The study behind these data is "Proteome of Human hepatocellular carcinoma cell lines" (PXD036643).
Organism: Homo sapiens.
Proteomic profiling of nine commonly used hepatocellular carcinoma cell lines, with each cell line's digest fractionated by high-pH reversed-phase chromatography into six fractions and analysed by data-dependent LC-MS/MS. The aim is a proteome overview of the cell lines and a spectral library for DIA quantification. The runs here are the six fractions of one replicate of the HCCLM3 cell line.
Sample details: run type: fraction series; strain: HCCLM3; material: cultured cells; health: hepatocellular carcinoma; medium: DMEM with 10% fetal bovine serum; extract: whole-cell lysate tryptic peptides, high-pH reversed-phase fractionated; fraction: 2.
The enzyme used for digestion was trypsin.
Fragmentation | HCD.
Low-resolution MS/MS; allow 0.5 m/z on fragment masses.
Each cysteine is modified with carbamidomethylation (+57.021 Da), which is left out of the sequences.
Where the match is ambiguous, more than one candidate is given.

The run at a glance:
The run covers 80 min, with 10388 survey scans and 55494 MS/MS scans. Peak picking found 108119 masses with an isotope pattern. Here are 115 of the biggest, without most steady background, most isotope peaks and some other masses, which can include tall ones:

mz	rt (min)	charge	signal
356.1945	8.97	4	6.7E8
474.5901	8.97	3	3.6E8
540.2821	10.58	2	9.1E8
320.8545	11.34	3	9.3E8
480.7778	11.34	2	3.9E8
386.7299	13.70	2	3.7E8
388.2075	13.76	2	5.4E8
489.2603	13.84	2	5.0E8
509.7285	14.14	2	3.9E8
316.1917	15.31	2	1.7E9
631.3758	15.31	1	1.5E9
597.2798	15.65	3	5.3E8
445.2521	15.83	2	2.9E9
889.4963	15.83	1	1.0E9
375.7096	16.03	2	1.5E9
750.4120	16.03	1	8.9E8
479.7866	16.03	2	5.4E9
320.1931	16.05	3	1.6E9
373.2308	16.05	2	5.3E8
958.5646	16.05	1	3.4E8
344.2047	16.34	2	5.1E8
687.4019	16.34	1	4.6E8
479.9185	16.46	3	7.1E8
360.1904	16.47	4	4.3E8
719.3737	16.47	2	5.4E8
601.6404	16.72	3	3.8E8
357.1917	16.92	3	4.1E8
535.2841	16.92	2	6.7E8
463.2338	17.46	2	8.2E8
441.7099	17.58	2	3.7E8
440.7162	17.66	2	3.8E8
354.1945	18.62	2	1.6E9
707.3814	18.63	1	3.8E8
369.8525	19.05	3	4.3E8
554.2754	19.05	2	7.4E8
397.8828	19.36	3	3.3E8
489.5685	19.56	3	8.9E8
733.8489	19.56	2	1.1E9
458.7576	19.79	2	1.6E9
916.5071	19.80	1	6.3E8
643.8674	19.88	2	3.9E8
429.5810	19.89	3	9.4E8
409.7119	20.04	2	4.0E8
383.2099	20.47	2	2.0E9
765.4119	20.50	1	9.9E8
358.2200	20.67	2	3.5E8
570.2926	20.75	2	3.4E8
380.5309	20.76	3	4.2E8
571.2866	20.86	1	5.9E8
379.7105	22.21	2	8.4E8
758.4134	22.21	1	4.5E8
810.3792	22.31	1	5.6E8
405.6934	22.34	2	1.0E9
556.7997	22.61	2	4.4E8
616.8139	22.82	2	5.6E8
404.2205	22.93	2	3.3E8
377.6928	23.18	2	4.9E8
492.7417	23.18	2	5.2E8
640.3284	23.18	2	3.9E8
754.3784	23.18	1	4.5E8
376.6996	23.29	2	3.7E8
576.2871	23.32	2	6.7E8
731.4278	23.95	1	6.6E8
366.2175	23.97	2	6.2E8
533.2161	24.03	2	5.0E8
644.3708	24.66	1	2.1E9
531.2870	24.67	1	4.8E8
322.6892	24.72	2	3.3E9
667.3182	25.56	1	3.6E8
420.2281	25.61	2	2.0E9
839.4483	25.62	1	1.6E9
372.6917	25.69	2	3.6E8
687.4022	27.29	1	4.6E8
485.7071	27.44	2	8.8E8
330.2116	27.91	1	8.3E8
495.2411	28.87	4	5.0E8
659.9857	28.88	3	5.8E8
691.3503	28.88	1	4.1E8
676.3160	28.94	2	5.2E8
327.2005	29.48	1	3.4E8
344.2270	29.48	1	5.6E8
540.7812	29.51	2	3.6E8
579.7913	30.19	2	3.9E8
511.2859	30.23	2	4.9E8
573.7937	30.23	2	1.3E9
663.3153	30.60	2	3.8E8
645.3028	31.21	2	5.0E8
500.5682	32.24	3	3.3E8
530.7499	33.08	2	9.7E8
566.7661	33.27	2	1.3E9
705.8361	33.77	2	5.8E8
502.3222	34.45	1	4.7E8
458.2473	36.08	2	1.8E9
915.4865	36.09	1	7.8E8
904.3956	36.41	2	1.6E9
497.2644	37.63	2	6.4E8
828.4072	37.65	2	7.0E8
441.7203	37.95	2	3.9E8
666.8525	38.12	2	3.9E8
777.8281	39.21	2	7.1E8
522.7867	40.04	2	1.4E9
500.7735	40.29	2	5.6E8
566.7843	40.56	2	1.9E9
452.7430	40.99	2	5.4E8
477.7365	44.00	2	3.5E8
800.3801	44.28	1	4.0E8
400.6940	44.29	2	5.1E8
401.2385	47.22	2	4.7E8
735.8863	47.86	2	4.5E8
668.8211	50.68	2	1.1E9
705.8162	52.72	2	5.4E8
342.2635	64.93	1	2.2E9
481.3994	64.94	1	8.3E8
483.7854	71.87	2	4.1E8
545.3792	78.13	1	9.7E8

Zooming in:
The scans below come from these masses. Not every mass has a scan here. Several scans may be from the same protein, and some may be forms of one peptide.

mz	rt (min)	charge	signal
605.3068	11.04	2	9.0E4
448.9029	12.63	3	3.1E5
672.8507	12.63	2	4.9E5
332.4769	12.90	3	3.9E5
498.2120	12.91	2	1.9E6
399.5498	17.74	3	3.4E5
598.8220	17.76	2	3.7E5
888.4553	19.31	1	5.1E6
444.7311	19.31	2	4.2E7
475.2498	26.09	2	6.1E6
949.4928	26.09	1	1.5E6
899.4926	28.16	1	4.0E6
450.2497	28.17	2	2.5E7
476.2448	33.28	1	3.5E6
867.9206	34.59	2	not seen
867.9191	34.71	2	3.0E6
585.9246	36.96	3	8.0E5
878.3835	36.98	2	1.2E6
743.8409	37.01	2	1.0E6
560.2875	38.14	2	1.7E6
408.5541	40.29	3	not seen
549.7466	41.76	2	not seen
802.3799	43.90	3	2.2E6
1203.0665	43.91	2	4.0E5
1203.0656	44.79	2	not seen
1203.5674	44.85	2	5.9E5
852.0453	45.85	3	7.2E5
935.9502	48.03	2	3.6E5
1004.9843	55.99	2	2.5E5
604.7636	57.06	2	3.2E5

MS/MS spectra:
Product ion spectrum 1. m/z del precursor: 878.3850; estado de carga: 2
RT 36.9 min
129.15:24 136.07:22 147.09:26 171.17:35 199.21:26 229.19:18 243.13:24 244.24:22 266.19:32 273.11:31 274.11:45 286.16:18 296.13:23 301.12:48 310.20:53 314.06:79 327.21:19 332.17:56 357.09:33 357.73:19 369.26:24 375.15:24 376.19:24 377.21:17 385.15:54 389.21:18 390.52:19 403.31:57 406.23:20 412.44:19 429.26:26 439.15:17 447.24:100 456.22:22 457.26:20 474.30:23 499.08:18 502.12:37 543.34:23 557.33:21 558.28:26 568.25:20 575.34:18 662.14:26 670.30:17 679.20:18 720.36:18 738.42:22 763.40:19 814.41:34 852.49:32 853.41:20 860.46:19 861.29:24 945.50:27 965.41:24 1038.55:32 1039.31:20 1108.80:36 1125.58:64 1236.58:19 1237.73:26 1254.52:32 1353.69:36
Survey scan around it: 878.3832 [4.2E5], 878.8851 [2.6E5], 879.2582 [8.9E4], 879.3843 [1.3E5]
Fragment annotation: 147.09 y1 +K, 310.20 y2 +Y, 447.24 y3 +H, 575.34 y4 +Q, 738.42 y5 +Y, 852.49 y6 +N, 965.41 y7 +L, 1125.58 y8 +C, 1254.52 y9 +E, 1353.69 y10 +V, 332.17 b3 +ESD, 403.31 b4 +A, 129.15 y1-H2O, 429.26 y3-H2O, 557.33 y4-H2O, 558.28 y4-NH3, 720.36 y5-H2O, 1236.58 y9-H2O, 199.21 b2-H2O, 314.06 b3-H2O, 385.15 b4-H2O, 375.15 a4, 474.30 a5, 763.40 a7, 136.07 Imm-Y, 853.41 y6 M+1
Possible sequences: {"ESDAVECLNYQHYK": "99%"}

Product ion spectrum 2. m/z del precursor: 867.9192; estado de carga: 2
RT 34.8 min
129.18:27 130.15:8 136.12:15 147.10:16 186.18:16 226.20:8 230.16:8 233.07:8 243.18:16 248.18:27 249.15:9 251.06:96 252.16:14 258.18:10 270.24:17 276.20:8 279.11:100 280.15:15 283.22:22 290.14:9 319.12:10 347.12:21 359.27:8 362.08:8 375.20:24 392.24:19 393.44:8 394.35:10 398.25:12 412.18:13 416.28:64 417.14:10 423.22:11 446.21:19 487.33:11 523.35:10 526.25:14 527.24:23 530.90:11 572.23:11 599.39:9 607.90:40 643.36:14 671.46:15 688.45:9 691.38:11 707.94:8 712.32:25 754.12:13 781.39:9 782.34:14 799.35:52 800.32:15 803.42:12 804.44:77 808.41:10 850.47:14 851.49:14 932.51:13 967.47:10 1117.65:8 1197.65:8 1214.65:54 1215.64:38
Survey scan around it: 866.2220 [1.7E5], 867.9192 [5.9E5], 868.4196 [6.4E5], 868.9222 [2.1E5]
Fragment annotation: 147.10 y1 +K, 248.18 y2 +T, 319.12 y3 +A, 416.28 y4 +P, 643.36 y6 +VQ, 932.51 y8 +EC, 530.90 y9++ +K, 1117.65 y10 +G, 1214.65 y11 +P, 607.90 y11++, 279.11 b2 +N[+0.9840]Y, 392.24 b3 +L, 129.18 y1-H2O, 230.16 y2-H2O, 398.25 y4-H2O, 1197.65 y11-NH3, 375.20 b3-NH3, 251.06 a2, 803.42 y7 or b7, 136.12 Imm-Y, 417.14 y4 M+1, 1215.64 y11 M+1
Possible sequences: {"N[+0.9840]YLEPGKECVQPATK": "95%"}

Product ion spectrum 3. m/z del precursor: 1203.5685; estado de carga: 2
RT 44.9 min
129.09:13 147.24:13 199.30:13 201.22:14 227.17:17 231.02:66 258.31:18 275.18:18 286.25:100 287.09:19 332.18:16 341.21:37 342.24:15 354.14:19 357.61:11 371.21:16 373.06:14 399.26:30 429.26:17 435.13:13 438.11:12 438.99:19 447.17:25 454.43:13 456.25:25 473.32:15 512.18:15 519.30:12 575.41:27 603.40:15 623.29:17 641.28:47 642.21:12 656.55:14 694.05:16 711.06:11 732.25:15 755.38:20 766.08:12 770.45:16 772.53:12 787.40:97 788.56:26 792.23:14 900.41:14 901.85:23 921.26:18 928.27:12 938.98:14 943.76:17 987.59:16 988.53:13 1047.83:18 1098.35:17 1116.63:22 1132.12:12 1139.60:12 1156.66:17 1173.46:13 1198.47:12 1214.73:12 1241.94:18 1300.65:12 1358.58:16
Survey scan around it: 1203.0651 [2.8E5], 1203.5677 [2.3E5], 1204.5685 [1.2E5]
Fragment annotation: 147.24 y1 +K, 275.18 y2 +K, 332.18 y3 +G, 447.17 y4 +D, 575.41 y5 +K, 787.40 y7 +PD, 900.41 y8 +L, 987.59 y9 +S, 1116.63 y10 +E, 286.25 b3 +GDI, 399.26 b4 +L, 512.18 b5 +L, 129.09 y1-H2O, 429.26 y4-H2O, 770.45 y7-NH3, 1173.46 b10-NH3, 371.21 a4, 258.31 a3 or y2-NH3, 788.56 y7 M+1
Possible sequences: {"GDILLDENCCVESLPDKDGKK as its M+1 isotope": "99%"}

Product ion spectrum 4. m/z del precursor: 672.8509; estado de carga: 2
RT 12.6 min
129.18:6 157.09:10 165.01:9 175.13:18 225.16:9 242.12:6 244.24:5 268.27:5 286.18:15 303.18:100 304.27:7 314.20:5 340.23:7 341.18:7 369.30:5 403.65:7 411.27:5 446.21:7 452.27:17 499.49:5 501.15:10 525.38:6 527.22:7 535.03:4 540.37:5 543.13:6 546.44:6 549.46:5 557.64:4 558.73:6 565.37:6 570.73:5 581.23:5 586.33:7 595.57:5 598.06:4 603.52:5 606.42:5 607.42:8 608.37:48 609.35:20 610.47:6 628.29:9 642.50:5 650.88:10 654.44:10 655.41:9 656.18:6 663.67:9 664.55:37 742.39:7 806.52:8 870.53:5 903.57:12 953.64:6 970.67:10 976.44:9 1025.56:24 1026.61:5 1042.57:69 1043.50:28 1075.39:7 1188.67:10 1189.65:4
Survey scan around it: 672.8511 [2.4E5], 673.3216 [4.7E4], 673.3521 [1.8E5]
Fragment annotation: 175.13 y1 +R, 303.18 y2 +Q, 976.44 y9, 1188.67 y11 +LV, 369.30 b3 +RLV, 527.22 b5 +GT, 628.29 b6 +T, 742.39 b7 +N, 870.53 b8 +Q, 1042.57 b10 +GD, 157.09 y1-H2O, 286.18 y2-NH3, 1025.56 b10-NH3, 129.18 a1, 242.12 a2, 341.18 a3, 499.49 a5, 663.67 prec-H2O++, 1026.61 b10-NH3 M+1, 1043.50 b10 M+1, 1189.65 y11 M+1
Possible sequences: {"RLVGTTNQGDQR": "99%"}

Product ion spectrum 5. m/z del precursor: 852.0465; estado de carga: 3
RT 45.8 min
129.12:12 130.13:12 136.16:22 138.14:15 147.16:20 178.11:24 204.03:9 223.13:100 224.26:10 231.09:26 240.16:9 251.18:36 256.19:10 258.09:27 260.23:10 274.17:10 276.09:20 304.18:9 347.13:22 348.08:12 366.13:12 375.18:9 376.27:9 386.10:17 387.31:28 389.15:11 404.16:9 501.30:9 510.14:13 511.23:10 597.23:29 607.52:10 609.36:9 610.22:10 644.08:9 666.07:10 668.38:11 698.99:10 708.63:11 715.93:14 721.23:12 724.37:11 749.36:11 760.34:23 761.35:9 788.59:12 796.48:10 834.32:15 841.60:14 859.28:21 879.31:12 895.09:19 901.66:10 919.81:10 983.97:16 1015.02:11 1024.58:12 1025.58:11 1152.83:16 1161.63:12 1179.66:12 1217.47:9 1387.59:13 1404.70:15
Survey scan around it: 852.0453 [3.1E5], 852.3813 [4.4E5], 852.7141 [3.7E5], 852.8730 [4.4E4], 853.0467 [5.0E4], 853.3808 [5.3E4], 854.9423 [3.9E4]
Fragment annotation: 147.16 y1 +K, 276.09 y2 +E, 404.16 y3 +Q, 796.48 y7, 1024.58 y9 +EV, 1161.63 y10 +H, 1404.70 y12 +NE, 1015.02 y17++, 1152.83 y19++ +DC, 251.18 b2 +HI, 366.13 b3 +D, 597.23 b5 +CA, 760.34 b6 +Y, 859.28 b7 +V, 983.97 b16++, 129.12 y1-H2O, 130.13 y1-NH3, 1387.59 y12-NH3, 223.13 a2, 136.16 Imm-Y, 761.35 b6 M+1
Possible sequences: {"HIDCAYVYQNEHEVGEAIQEK, carrying a sodium ion in place of a proton (+21.982 Da) at an undetermined site": "90%"}

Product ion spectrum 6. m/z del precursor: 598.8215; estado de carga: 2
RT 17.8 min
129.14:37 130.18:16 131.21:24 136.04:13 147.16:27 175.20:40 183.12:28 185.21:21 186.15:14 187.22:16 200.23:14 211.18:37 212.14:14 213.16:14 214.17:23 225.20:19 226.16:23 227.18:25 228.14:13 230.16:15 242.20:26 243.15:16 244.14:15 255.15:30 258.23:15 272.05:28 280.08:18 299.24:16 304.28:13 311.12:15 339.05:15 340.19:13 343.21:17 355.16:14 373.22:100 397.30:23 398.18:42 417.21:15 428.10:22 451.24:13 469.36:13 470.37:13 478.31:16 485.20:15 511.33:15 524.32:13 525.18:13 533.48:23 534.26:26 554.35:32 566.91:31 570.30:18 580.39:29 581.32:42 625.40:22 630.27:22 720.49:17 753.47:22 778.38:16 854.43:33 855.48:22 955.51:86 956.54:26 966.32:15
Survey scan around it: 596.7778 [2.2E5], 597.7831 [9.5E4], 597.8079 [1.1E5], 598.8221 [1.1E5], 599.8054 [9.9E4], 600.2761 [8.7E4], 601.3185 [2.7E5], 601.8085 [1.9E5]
Fragment annotation: 175.20 y1 +R, 304.28 y2 +E, 417.21 y3 +L, 554.35 y4 +H, 625.40 y5 +A, 753.47 y6 +Q, 854.43 y7 +T, 955.51 y8 +T, 478.31 y8++, 242.20 b2 +LQ, 343.21 b3 +T, 225.20 b2-NH3, 214.17 a2, 855.48 y7 M+1, 956.54 y8 M+1
Possible sequences: {"LQTTQAHLER": "99%"}

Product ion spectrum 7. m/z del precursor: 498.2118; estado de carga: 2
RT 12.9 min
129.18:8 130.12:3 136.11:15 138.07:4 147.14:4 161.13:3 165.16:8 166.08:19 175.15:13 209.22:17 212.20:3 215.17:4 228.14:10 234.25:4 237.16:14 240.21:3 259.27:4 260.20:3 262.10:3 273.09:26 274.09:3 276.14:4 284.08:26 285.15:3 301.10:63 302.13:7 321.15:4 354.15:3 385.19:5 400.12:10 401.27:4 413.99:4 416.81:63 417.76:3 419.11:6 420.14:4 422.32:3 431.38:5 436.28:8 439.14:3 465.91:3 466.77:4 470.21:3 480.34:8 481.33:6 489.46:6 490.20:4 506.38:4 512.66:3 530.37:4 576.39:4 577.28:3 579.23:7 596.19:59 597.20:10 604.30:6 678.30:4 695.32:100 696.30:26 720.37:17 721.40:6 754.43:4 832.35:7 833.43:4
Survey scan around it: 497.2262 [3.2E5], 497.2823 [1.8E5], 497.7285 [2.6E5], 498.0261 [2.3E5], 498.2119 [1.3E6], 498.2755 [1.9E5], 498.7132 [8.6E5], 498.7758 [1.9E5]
Fragment annotation: 175.15 y1 +R, 276.14 y2 +T, 436.28 y3 +C, 596.19 y4 +C, 695.32 y5 +V, 832.35 y6 +H, 416.81 y6++, 301.10 b2 +YH, 400.12 b3 +V, 720.37 b5 +CC, 579.23 y4-NH3, 678.30 y5-NH3, 284.08 b2-NH3, 273.09 a2, 401.27 b3 M+1, 597.20 y4 M+1, 696.30 y5 M+1, 721.40 b5 M+1, 833.43 y6 M+1
Possible sequences: {"YHVCCTR": "99%"}

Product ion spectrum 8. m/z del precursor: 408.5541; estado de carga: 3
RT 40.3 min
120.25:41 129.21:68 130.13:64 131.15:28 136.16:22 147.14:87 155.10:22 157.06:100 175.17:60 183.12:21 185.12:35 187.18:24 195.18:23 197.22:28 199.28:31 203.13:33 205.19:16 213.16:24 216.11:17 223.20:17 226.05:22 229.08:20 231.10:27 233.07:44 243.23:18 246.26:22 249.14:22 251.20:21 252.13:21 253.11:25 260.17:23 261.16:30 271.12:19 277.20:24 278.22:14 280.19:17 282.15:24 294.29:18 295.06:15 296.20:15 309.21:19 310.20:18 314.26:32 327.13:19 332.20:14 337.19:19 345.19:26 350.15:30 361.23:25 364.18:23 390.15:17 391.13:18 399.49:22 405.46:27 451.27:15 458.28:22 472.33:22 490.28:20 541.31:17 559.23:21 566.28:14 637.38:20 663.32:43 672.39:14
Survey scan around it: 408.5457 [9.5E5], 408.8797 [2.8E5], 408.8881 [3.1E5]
Fragment annotation: 147.14 y1 +K, 260.17 y2 +L, 361.23 y3 +T, 490.28 y4 +E, 637.38 y5 +F, 216.11 b2 +KS, 345.19 b3 +E, 458.28 b4 +L, 294.29 b5++ +E, 129.21 y1-H2O, 327.13 b3-H2O, 120.25 Imm-F
Possible sequences: {"KSELEFETLK": "98%"}

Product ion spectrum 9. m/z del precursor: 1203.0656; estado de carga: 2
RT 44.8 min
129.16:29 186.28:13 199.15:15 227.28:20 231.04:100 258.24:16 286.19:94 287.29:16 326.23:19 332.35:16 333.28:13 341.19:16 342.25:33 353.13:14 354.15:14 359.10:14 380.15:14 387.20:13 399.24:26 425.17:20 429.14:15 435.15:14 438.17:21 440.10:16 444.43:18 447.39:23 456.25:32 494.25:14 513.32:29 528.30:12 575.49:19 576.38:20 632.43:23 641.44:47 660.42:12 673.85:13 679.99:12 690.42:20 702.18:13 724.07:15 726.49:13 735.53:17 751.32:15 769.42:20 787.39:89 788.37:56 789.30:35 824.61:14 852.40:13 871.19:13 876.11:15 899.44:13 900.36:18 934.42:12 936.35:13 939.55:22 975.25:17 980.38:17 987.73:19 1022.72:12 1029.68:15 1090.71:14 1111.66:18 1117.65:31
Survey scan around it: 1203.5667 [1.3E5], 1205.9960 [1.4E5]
Fragment annotation: 332.35 y3 +GKK, 447.39 y4 +D, 575.49 y5 +K, 690.42 y6 +D, 787.39 y7 +P, 900.36 y8 +L, 987.73 y9 +S, 286.19 b3 +GDI, 399.24 b4 +L, 129.16 y1-H2O, 769.42 y7-H2O, 494.25 b5-H2O, 852.40 b8-H2O, 258.24 a3 or y2-NH3, 788.37 y7 M+1
Possible sequences: {"GDILLDENCCVESLPDKDGKK": "90%"}

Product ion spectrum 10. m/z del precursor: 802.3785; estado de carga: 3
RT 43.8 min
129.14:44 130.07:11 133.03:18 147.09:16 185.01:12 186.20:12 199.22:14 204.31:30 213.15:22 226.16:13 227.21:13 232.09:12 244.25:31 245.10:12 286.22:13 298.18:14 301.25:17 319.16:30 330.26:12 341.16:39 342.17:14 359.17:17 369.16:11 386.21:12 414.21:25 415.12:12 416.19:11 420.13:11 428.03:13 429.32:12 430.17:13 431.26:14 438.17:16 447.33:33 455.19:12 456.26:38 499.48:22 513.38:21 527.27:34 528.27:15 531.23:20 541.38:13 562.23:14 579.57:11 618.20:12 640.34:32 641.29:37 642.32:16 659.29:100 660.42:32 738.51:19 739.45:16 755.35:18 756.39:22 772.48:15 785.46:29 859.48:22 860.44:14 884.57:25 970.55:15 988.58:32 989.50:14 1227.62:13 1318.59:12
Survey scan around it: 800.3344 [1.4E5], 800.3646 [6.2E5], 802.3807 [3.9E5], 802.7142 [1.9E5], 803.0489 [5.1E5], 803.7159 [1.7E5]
Fragment annotation: 147.09 y1 +K, 204.31 y2 +G, 319.16 y3 +D, 447.33 y4 +K, 562.23 y5 +D, 659.29 y6 +P, 330.26 y6++, 772.48 y7 +L, 859.48 y8 +S, 988.58 y9 +E, 301.25 b3 +KGD, 414.21 b4 +I, 527.27 b5 +L, 640.34 b6 +L, 884.57 b8 +DE, 1318.59 b11 +NCC, 129.14 y1-H2O, 429.32 y4-H2O, 641.29 y6-H2O, 430.17 y4-NH3 or y8++, 755.35 b7 or y7-NH3, 970.55 y9-H2O or a9, 528.27 b5 M+1, 642.32 y6-H2O M+1, 660.42 y6 M+1, 860.44 y8 M+1, 989.50 y9 M+1
Possible sequences: {"KGDILLDENCCVESLPDKDGK": "99%"}

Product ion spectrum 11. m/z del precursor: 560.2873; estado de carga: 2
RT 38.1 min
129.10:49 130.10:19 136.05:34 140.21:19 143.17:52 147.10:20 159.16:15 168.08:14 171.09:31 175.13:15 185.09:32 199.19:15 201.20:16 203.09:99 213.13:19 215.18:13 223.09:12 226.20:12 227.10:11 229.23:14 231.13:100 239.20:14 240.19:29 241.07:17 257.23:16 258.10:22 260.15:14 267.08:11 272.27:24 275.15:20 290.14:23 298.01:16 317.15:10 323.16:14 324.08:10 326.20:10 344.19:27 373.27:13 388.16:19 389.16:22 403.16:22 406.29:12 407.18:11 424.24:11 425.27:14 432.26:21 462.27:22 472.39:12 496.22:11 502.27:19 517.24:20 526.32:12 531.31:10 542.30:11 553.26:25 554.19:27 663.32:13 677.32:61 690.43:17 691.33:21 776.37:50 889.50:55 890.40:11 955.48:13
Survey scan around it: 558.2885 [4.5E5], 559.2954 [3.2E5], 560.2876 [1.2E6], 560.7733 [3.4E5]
Fragment annotation: 147.10 y1 +K, 275.15 y2 +Q, 388.16 y3 +L, 517.24 y4 +E, 677.32 y5 +C, 776.37 y6 +V, 889.50 y7 +L, 231.13 b2 +TE, 344.19 b3 +L, 129.10 y1-H2O, 258.10 y2-NH3, 213.13 b2-H2O, 326.20 b3-H2O, 425.27 b4-H2O, 955.48 b8-H2O, 203.09 a2, 890.40 y7 M+1
Possible sequences: {"TELVCELQK": "99%"}

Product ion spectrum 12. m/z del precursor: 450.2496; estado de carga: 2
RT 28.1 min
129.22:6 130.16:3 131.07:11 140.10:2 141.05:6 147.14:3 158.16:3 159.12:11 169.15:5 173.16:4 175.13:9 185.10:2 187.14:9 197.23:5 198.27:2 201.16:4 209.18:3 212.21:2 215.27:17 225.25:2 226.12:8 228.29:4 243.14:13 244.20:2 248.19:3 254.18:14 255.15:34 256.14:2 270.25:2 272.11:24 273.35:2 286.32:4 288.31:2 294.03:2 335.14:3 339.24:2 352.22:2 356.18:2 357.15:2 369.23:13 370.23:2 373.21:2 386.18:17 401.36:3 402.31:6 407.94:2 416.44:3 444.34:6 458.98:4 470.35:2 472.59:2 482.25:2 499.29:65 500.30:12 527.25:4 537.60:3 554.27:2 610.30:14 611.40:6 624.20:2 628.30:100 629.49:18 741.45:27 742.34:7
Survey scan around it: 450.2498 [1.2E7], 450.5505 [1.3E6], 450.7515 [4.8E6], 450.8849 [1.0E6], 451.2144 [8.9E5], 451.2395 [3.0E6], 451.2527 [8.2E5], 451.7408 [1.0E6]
Fragment annotation: 175.13 y1 +R, 386.18 y3 +NP, 499.29 y4 +I, 628.30 y5 +E, 741.45 y6 +I, 159.12 b2 +GT, 158.16 y1-NH3, 255.15 y2-NH3, 369.23 y3-NH3, 141.05 b2-H2O, 131.07 a2, 254.18 y2-H2O or b3-H2O, 272.11 y2 or b3, 610.30 b6-H2O or y5-H2O, 370.23 y3-NH3 M+1, 500.30 y4 M+1, 629.49 y5 M+1, 742.34 y6 M+1
Possible sequences: {"GTIEINPR": "85%"}

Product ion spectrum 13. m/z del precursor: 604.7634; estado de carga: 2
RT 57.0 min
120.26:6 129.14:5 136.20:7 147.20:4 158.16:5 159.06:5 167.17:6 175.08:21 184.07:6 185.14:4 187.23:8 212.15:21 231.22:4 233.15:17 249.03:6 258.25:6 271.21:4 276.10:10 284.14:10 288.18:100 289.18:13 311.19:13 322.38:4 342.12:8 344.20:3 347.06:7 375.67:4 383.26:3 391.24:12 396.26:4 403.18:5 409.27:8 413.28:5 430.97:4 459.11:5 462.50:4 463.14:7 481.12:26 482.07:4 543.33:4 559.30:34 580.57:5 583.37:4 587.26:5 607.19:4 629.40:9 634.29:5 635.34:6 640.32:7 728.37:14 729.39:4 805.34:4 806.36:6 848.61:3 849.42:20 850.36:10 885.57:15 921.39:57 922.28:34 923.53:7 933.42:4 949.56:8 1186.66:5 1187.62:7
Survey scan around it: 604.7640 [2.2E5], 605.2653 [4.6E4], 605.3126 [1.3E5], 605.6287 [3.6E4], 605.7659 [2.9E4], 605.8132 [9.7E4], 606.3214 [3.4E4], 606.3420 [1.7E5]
Fragment annotation: no assignments
Possible sequences: none found

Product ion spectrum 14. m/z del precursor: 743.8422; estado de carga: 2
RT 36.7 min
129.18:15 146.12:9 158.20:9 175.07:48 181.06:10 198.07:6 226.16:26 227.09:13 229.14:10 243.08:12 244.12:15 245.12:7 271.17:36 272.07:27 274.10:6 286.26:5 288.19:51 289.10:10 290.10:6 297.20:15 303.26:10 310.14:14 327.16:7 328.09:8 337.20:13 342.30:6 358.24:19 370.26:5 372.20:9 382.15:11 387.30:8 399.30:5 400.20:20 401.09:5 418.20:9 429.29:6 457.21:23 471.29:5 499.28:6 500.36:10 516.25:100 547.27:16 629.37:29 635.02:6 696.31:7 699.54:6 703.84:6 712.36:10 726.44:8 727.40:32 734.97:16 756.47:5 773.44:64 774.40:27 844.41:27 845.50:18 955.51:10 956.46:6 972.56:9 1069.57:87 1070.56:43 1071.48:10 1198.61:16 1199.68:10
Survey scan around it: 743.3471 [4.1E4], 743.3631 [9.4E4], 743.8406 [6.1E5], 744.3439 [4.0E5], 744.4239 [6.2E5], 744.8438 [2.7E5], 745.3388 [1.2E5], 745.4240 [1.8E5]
Fragment annotation: 175.07 y1 +R, 303.26 y2 +Q, 547.27 y4 +ML, 773.44 y6 +PE, 387.30 y6++, 844.41 y7 +A, 972.56 y8 +Q, 1069.57 y9 +P, 1198.61 y10 +E, 289.10 b2 +QC, 418.20 b3 +E, 286.26 y2-NH3, 399.30 y3-NH3, 756.47 y6-NH3, 955.51 y8-NH3, 271.17 b2-H2O, 400.20 b3-H2O, 696.31 b6-H2O, 734.97 prec-H2O++, 774.40 y6 M+1, 845.50 y7 M+1, 956.46 y8-NH3 M+1, 1070.56 y9 M+1, 1199.68 y10 M+1
Possible sequences: {"QCEPQAPEMLQR": "99%"}

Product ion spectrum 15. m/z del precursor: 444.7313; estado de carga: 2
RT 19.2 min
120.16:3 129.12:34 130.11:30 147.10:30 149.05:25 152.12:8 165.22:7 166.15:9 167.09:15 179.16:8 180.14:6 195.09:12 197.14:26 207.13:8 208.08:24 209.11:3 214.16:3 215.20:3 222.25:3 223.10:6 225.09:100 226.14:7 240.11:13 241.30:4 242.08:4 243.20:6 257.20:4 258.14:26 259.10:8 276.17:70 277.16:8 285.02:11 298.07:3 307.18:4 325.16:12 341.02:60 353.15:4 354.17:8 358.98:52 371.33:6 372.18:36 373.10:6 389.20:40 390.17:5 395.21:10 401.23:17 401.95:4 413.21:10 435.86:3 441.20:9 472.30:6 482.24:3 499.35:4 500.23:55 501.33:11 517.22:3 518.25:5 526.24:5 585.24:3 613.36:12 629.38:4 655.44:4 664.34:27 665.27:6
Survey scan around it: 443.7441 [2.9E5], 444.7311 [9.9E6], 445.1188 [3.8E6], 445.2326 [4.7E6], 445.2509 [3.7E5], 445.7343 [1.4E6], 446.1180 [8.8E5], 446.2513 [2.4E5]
Fragment annotation: 147.10 y1 +K, 276.17 y2 +E, 389.20 y3 +I, 517.22 y4 +Q, 664.34 y5 +F, 401.23 y6++ +H, 225.09 b2 +SH, 372.18 b3 +F, 500.23 b4 +Q, 613.36 b5 +I, 129.12 y1-H2O, 258.14 y2-H2O, 371.33 y3-H2O, 499.35 y4-H2O, 207.13 b2-H2O, 208.08 b2-NH3, 354.17 b3-H2O, 482.24 b4-H2O, 197.14 a2, 120.16 Imm-F, 373.10 b3 M+1, 390.17 y3 M+1, 501.33 b4 M+1, 665.27 y5 M+1
Possible sequences: {"SHFQIEK": "99%"}

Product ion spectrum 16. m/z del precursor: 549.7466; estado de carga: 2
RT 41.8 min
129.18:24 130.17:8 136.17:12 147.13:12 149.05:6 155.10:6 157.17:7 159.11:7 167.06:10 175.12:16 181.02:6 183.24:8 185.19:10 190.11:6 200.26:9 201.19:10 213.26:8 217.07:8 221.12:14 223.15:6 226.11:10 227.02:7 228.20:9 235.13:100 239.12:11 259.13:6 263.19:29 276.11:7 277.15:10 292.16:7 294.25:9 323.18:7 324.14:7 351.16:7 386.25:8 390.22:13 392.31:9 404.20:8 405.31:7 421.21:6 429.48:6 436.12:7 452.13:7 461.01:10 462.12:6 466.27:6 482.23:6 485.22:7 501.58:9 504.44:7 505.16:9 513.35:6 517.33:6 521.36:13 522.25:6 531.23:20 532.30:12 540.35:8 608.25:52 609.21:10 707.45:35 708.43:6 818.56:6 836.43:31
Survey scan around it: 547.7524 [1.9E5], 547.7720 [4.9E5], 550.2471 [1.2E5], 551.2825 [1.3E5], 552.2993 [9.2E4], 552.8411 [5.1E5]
Fragment annotation: 175.12 y1 +R, 276.11 y2 +T, 390.22 y3 +N, 521.36 y4 +M, 608.25 y5 +S, 707.45 y6 +V, 836.43 y7 +E, 263.19 b2 +DF, 392.31 b3 +E, 157.17 y1-H2O, 259.13 y2-NH3, 235.13 a2, 609.21 y5 M+1, 708.43 y6 M+1
Possible sequences: {"DFEVSMNTR": "99%"}

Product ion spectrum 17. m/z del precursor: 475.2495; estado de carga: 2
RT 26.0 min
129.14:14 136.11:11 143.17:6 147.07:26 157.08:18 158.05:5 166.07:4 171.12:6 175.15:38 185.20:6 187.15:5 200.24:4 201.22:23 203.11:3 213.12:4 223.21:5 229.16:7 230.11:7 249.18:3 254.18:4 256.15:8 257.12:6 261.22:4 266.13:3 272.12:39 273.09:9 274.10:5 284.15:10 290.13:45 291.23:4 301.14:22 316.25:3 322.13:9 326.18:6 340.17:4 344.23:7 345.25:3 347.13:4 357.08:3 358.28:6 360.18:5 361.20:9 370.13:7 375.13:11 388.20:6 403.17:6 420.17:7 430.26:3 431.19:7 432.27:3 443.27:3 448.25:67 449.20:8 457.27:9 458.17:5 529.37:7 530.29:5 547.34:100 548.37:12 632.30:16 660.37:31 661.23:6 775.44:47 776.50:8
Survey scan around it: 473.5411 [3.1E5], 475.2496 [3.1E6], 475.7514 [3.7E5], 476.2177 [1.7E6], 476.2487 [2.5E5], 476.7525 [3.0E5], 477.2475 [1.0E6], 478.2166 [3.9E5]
Fragment annotation: 175.15 y1 +R, 361.20 y3 +SV, 448.25 y4 +S, 547.34 y5 +V, 660.37 y6 +I, 775.44 y7 +D, 290.13 b3 +SSD, 403.17 b4 +I, 256.15 y2-H2O, 344.23 y3-NH3, 430.26 y4-H2O, 529.37 y5-H2O, 272.12 b3-H2O, 147.07 a2, 157.08 b2-H2O or y1-H2O, 449.20 y4 M+1, 548.37 y5 M+1, 661.23 y6 M+1, 776.50 y7 M+1
Possible sequences: {"SSDIVSSVR": "99%"}

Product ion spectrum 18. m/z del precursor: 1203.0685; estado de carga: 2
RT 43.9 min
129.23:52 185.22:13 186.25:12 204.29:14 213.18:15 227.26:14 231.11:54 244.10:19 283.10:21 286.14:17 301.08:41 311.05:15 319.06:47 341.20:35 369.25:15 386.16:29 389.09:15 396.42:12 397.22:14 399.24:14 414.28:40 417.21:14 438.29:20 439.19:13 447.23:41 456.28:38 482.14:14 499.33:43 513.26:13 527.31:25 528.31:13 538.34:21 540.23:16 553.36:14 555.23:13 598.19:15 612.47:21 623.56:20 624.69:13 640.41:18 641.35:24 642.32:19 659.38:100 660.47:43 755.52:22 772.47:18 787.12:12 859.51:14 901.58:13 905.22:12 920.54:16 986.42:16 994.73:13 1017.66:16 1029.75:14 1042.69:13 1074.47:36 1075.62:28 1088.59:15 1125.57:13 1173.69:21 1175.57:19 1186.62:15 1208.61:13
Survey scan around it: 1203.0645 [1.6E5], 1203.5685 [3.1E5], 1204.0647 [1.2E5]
Same neutral mass as scan 10, in a different charge state and at about the same time. Shared peaks include scan 10's b5, b6, y2, y3, y4, y6, y7 and y8.
Fragment annotation: 204.29 y2 +GK, 319.06 y3 +D, 447.23 y4 +K, 659.38 y6 +PD, 772.47 y7 +L, 859.51 y8 +S, 301.08 b3 +KGD, 414.28 b4 +I, 527.31 b5 +L, 640.41 b6 +L, 755.52 b7 +D, 129.23 y1-H2O, 641.35 y6-H2O, 283.10 b3-H2O, 397.22 b4-NH3, 386.16 a4, 499.33 a5, 612.47 a6, 660.47 y6 M+1
Possible sequences: {"KGDILLDENCCVESLPDKDGK": "99%"}

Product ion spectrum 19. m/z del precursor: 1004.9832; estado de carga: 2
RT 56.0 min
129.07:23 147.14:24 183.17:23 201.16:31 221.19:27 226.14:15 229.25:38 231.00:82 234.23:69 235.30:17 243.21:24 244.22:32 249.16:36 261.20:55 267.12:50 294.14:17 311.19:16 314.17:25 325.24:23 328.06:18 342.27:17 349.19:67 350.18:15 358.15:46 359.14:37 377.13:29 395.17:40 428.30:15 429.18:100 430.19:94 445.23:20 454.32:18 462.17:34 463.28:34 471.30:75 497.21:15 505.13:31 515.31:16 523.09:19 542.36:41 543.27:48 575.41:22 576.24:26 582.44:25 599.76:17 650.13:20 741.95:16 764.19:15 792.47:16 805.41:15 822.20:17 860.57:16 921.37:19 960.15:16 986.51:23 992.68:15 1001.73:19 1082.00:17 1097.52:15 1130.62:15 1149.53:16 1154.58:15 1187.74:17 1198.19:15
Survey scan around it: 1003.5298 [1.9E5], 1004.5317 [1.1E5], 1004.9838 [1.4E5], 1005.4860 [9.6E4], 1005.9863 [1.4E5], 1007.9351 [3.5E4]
Fragment annotation: 147.14 y1 +K, 261.20 y2 +N, 471.30 y4 +PI, 860.57 y7 +MEE, 1187.74 y10 +VLD, 267.12 b2 +EH, 395.17 b3 +Q, 523.09 b4 +Q, 822.20 b7 +ALD, 921.37 b8 +V, 1149.53 b10 +LD, 575.41 b10++, 129.07 y1-H2O, 243.21 y2-H2O, 454.32 y4-NH3, 249.16 b2-H2O, 377.13 b3-H2O, 505.13 b4-H2O, 576.24 b5-H2O, 805.41 b7-NH3
Possible sequences: {"EHQQALDVLDMEEPINK": "99%"}

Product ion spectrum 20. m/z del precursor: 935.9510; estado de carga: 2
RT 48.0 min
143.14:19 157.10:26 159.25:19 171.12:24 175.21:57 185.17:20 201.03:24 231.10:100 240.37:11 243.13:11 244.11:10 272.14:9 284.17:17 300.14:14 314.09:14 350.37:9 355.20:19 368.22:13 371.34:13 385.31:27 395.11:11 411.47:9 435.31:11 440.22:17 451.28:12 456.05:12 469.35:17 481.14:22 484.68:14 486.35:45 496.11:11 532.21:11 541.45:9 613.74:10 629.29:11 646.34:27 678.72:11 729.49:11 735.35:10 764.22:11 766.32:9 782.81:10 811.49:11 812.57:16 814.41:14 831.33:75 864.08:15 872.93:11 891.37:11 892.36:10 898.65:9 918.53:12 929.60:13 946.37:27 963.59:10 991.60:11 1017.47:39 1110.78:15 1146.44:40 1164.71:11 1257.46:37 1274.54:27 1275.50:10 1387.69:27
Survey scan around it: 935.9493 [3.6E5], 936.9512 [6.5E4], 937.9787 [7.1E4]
Fragment annotation: 175.21 y1 +R, 486.35 y4 +PVD, 646.34 y5 +C, 831.33 y7 +GQ, 946.37 y8 +D, 1017.47 y9 +A, 1146.44 y10 +E, 1274.54 y11 +Q, 1387.69 y12 +L, 171.12 b2 +VA, 284.17 b3 +L, 355.20 b4 +A, 157.10 y1-H2O, 272.14 y2-H2O, 629.29 y5-NH3, 143.14 a2, 1275.50 y11 M+1
Possible sequences: {"VALAELQEADGQCPVDR": "99%"}

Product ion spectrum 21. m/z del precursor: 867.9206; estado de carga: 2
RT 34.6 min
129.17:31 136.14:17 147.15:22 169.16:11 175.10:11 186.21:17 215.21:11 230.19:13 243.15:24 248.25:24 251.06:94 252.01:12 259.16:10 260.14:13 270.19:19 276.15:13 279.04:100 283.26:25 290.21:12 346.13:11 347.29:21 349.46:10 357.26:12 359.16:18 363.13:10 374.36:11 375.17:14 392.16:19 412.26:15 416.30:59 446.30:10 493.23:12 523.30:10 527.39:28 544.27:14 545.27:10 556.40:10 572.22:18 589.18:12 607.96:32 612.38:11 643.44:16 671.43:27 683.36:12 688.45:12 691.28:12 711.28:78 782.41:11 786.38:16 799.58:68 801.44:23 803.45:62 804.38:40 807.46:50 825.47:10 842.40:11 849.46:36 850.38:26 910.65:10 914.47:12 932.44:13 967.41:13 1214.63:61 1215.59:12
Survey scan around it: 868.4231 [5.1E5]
The same precursor as scan 2 and at about the same time. Recurring here: scan 2's b2, b3, y1, y2, y4, y6, y11 and y11++.
Fragment annotation: 147.15 y1 +K, 248.25 y2 +T, 416.30 y4 +PA, 544.27 y5 +Q, 643.44 y6 +V, 803.45 y7 +C, 1214.63 y11, 607.96 y11++, 279.04 b2 +N[+0.9840]Y, 392.16 b3 +L, 129.17 y1-H2O, 230.19 y2-H2O, 375.17 b3-NH3, 251.06 a2, 493.23 a4, 786.38 b7-NH3 or y7-NH3, 914.47 b8-H2O or y8-H2O, 932.44 y8 or b8, 136.14 Imm-Y, 804.38 y7 M+1, 1215.59 y11 M+1
Possible sequences: {"N[+0.9840]YLEPGKECVQPATK": "95%"}

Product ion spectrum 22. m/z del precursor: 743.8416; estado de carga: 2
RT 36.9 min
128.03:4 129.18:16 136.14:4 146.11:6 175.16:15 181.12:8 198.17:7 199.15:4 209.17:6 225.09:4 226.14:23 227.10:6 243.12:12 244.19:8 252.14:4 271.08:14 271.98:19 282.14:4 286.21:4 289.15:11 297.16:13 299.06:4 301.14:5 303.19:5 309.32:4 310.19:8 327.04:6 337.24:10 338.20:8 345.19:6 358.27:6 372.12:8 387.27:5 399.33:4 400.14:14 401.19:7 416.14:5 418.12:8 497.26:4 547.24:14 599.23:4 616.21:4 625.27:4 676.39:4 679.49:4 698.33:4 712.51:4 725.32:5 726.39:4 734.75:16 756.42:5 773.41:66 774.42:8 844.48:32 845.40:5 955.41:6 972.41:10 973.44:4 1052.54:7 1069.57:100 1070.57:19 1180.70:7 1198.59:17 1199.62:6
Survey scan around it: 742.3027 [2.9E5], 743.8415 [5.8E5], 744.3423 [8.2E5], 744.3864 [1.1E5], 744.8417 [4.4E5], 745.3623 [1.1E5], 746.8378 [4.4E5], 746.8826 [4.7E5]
The same precursor as scan 14 and at about the same time. Recurring here: scan 14's y2, y4, y6, y6++, y7, y8, y9 and y10.
Fragment annotation: 175.16 y1 +R, 303.19 y2 +Q, 416.14 y3 +L, 547.24 y4 +M, 676.39 y5 +E, 773.41 y6 +P, 387.27 y6++, 844.48 y7 +A, 972.41 y8 +Q, 1069.57 y9 +P, 1198.59 y10 +E, 289.15 b2 +QC, 418.12 b3 +E, 286.21 y2-NH3, 399.33 y3-NH3, 756.42 y6-NH3, 955.41 y8-NH3, 1052.54 y9-NH3, 271.08 b2-H2O, 271.98 b2-NH3, 400.14 b3-H2O, 497.26 b4-H2O, 625.27 b5-H2O, 734.75 prec-H2O++, 774.42 y6 M+1, 845.40 y7 M+1, 973.44 y8 M+1, 1070.57 y9 M+1, 1199.62 y10 M+1
Possible sequences: {"QCEPQAPEMLQR": "99%"}

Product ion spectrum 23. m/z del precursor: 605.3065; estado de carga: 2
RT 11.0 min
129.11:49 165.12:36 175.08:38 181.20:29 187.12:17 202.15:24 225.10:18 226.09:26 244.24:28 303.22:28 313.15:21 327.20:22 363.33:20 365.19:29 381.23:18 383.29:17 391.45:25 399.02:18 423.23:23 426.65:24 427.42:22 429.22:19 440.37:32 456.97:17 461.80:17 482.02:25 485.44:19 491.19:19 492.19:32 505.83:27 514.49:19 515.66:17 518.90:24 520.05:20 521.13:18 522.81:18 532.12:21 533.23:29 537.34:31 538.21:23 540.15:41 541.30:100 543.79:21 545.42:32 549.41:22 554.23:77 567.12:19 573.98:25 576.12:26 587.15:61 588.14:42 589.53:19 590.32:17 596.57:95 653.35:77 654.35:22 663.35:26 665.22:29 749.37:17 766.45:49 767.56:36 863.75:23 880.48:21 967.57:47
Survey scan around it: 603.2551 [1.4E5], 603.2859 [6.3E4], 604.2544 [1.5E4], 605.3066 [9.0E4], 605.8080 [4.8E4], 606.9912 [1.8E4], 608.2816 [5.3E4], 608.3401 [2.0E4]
Fragment annotation: 175.08 y1 +R, 303.22 y2 +Q, 440.37 y3 +H, 554.23 y4 +N, 653.35 y5 +V, 327.20 y5++, 766.45 y6 +L, 880.48 y7 +N, 967.57 y8 +S, 541.30 y9++ +N, 423.23 y3-NH3, 225.10 b2-H2O, 226.09 b2-NH3, 313.15 b3-NH3, 596.57 prec-H2O++, 654.35 y5 M+1
Possible sequences: {"QNSNLVNHQR": "99%"}

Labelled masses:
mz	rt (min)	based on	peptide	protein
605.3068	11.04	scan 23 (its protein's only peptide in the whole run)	QNSNLVNHQR	ZNF836 (rests on one peptide)
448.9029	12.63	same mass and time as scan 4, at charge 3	RLVGTTNQGDQR	SRCAP
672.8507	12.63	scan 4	RLVGTTNQGDQR	SRCAP
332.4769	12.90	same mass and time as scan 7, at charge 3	YHVCCTR	GNE
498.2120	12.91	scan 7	YHVCCTR	GNE
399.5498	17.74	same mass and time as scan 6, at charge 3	LQTTQAHLER	GAPVD1
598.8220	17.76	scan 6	LQTTQAHLER	GAPVD1
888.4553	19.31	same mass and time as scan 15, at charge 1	SHFQIEK	AKR1B10
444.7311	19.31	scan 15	SHFQIEK	AKR1B10
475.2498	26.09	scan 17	SSDIVSSVR	GAPVD1
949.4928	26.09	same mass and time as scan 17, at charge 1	SSDIVSSVR	GAPVD1
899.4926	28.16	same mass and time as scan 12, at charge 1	GTIEINPR	-
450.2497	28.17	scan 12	GTIEINPR	-
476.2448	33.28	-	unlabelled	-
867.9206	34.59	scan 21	N[+0.9840]YLEPGKECVQPATK	ATP2A2
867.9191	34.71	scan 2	N[+0.9840]YLEPGKECVQPATK	ATP2A2
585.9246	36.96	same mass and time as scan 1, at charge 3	ESDAVECLNYQHYK	HNRNPK
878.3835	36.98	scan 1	ESDAVECLNYQHYK	HNRNPK
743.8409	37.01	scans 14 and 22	QCEPQAPEMLQR	NFKB2
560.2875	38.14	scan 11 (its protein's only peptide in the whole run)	TELVCELQK	ATP13A2 (rests on one peptide)
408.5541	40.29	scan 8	KSELEFETLK	WDR44
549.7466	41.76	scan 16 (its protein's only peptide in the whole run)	DFEVSMNTR	TGS1 (rests on one peptide)
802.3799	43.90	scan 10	KGDILLDENCCVESLPDKDGK	SWAP70
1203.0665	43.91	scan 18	KGDILLDENCCVESLPDKDGK	SWAP70
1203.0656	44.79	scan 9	GDILLDENCCVESLPDKDGKK	SWAP70
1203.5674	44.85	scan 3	GDILLDENCCVESLPDKDGKK as its M+1 isotope	SWAP70
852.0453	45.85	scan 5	HIDCAYVYQNEHEVGEAIQEK and a sodium ion in place of a proton (+21.982 Da), position not fixed by the fragments	AKR1B10
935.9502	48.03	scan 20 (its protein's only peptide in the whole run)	VALAELQEADGQCPVDR	ACP6 (rests on one peptide)
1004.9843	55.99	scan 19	EHQQALDVLDMEEPINK	CDC16
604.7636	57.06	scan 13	unlabelled	-

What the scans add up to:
- Scans 3, 9, 10 and 18: 2 peptides of Switch-associated protein 70 (SWAP70, Q9UH65). These scans cover residues 251-272 of its 585 residues.
- Scans 5 and 15: 2 peptides of Aldo-keto reductase family 1 member B10 (AKR1B10, O60218). These scans cover residues 42-62 and 163-169 of its 316 residues.
- Scans 6 and 17: 2 peptides of GTPase-activating protein and VPS9 domain-containing protein 1 (GAPVD1, Q14C86). These scans cover residues 902-910 and 1224-1233 of its 1478 residues.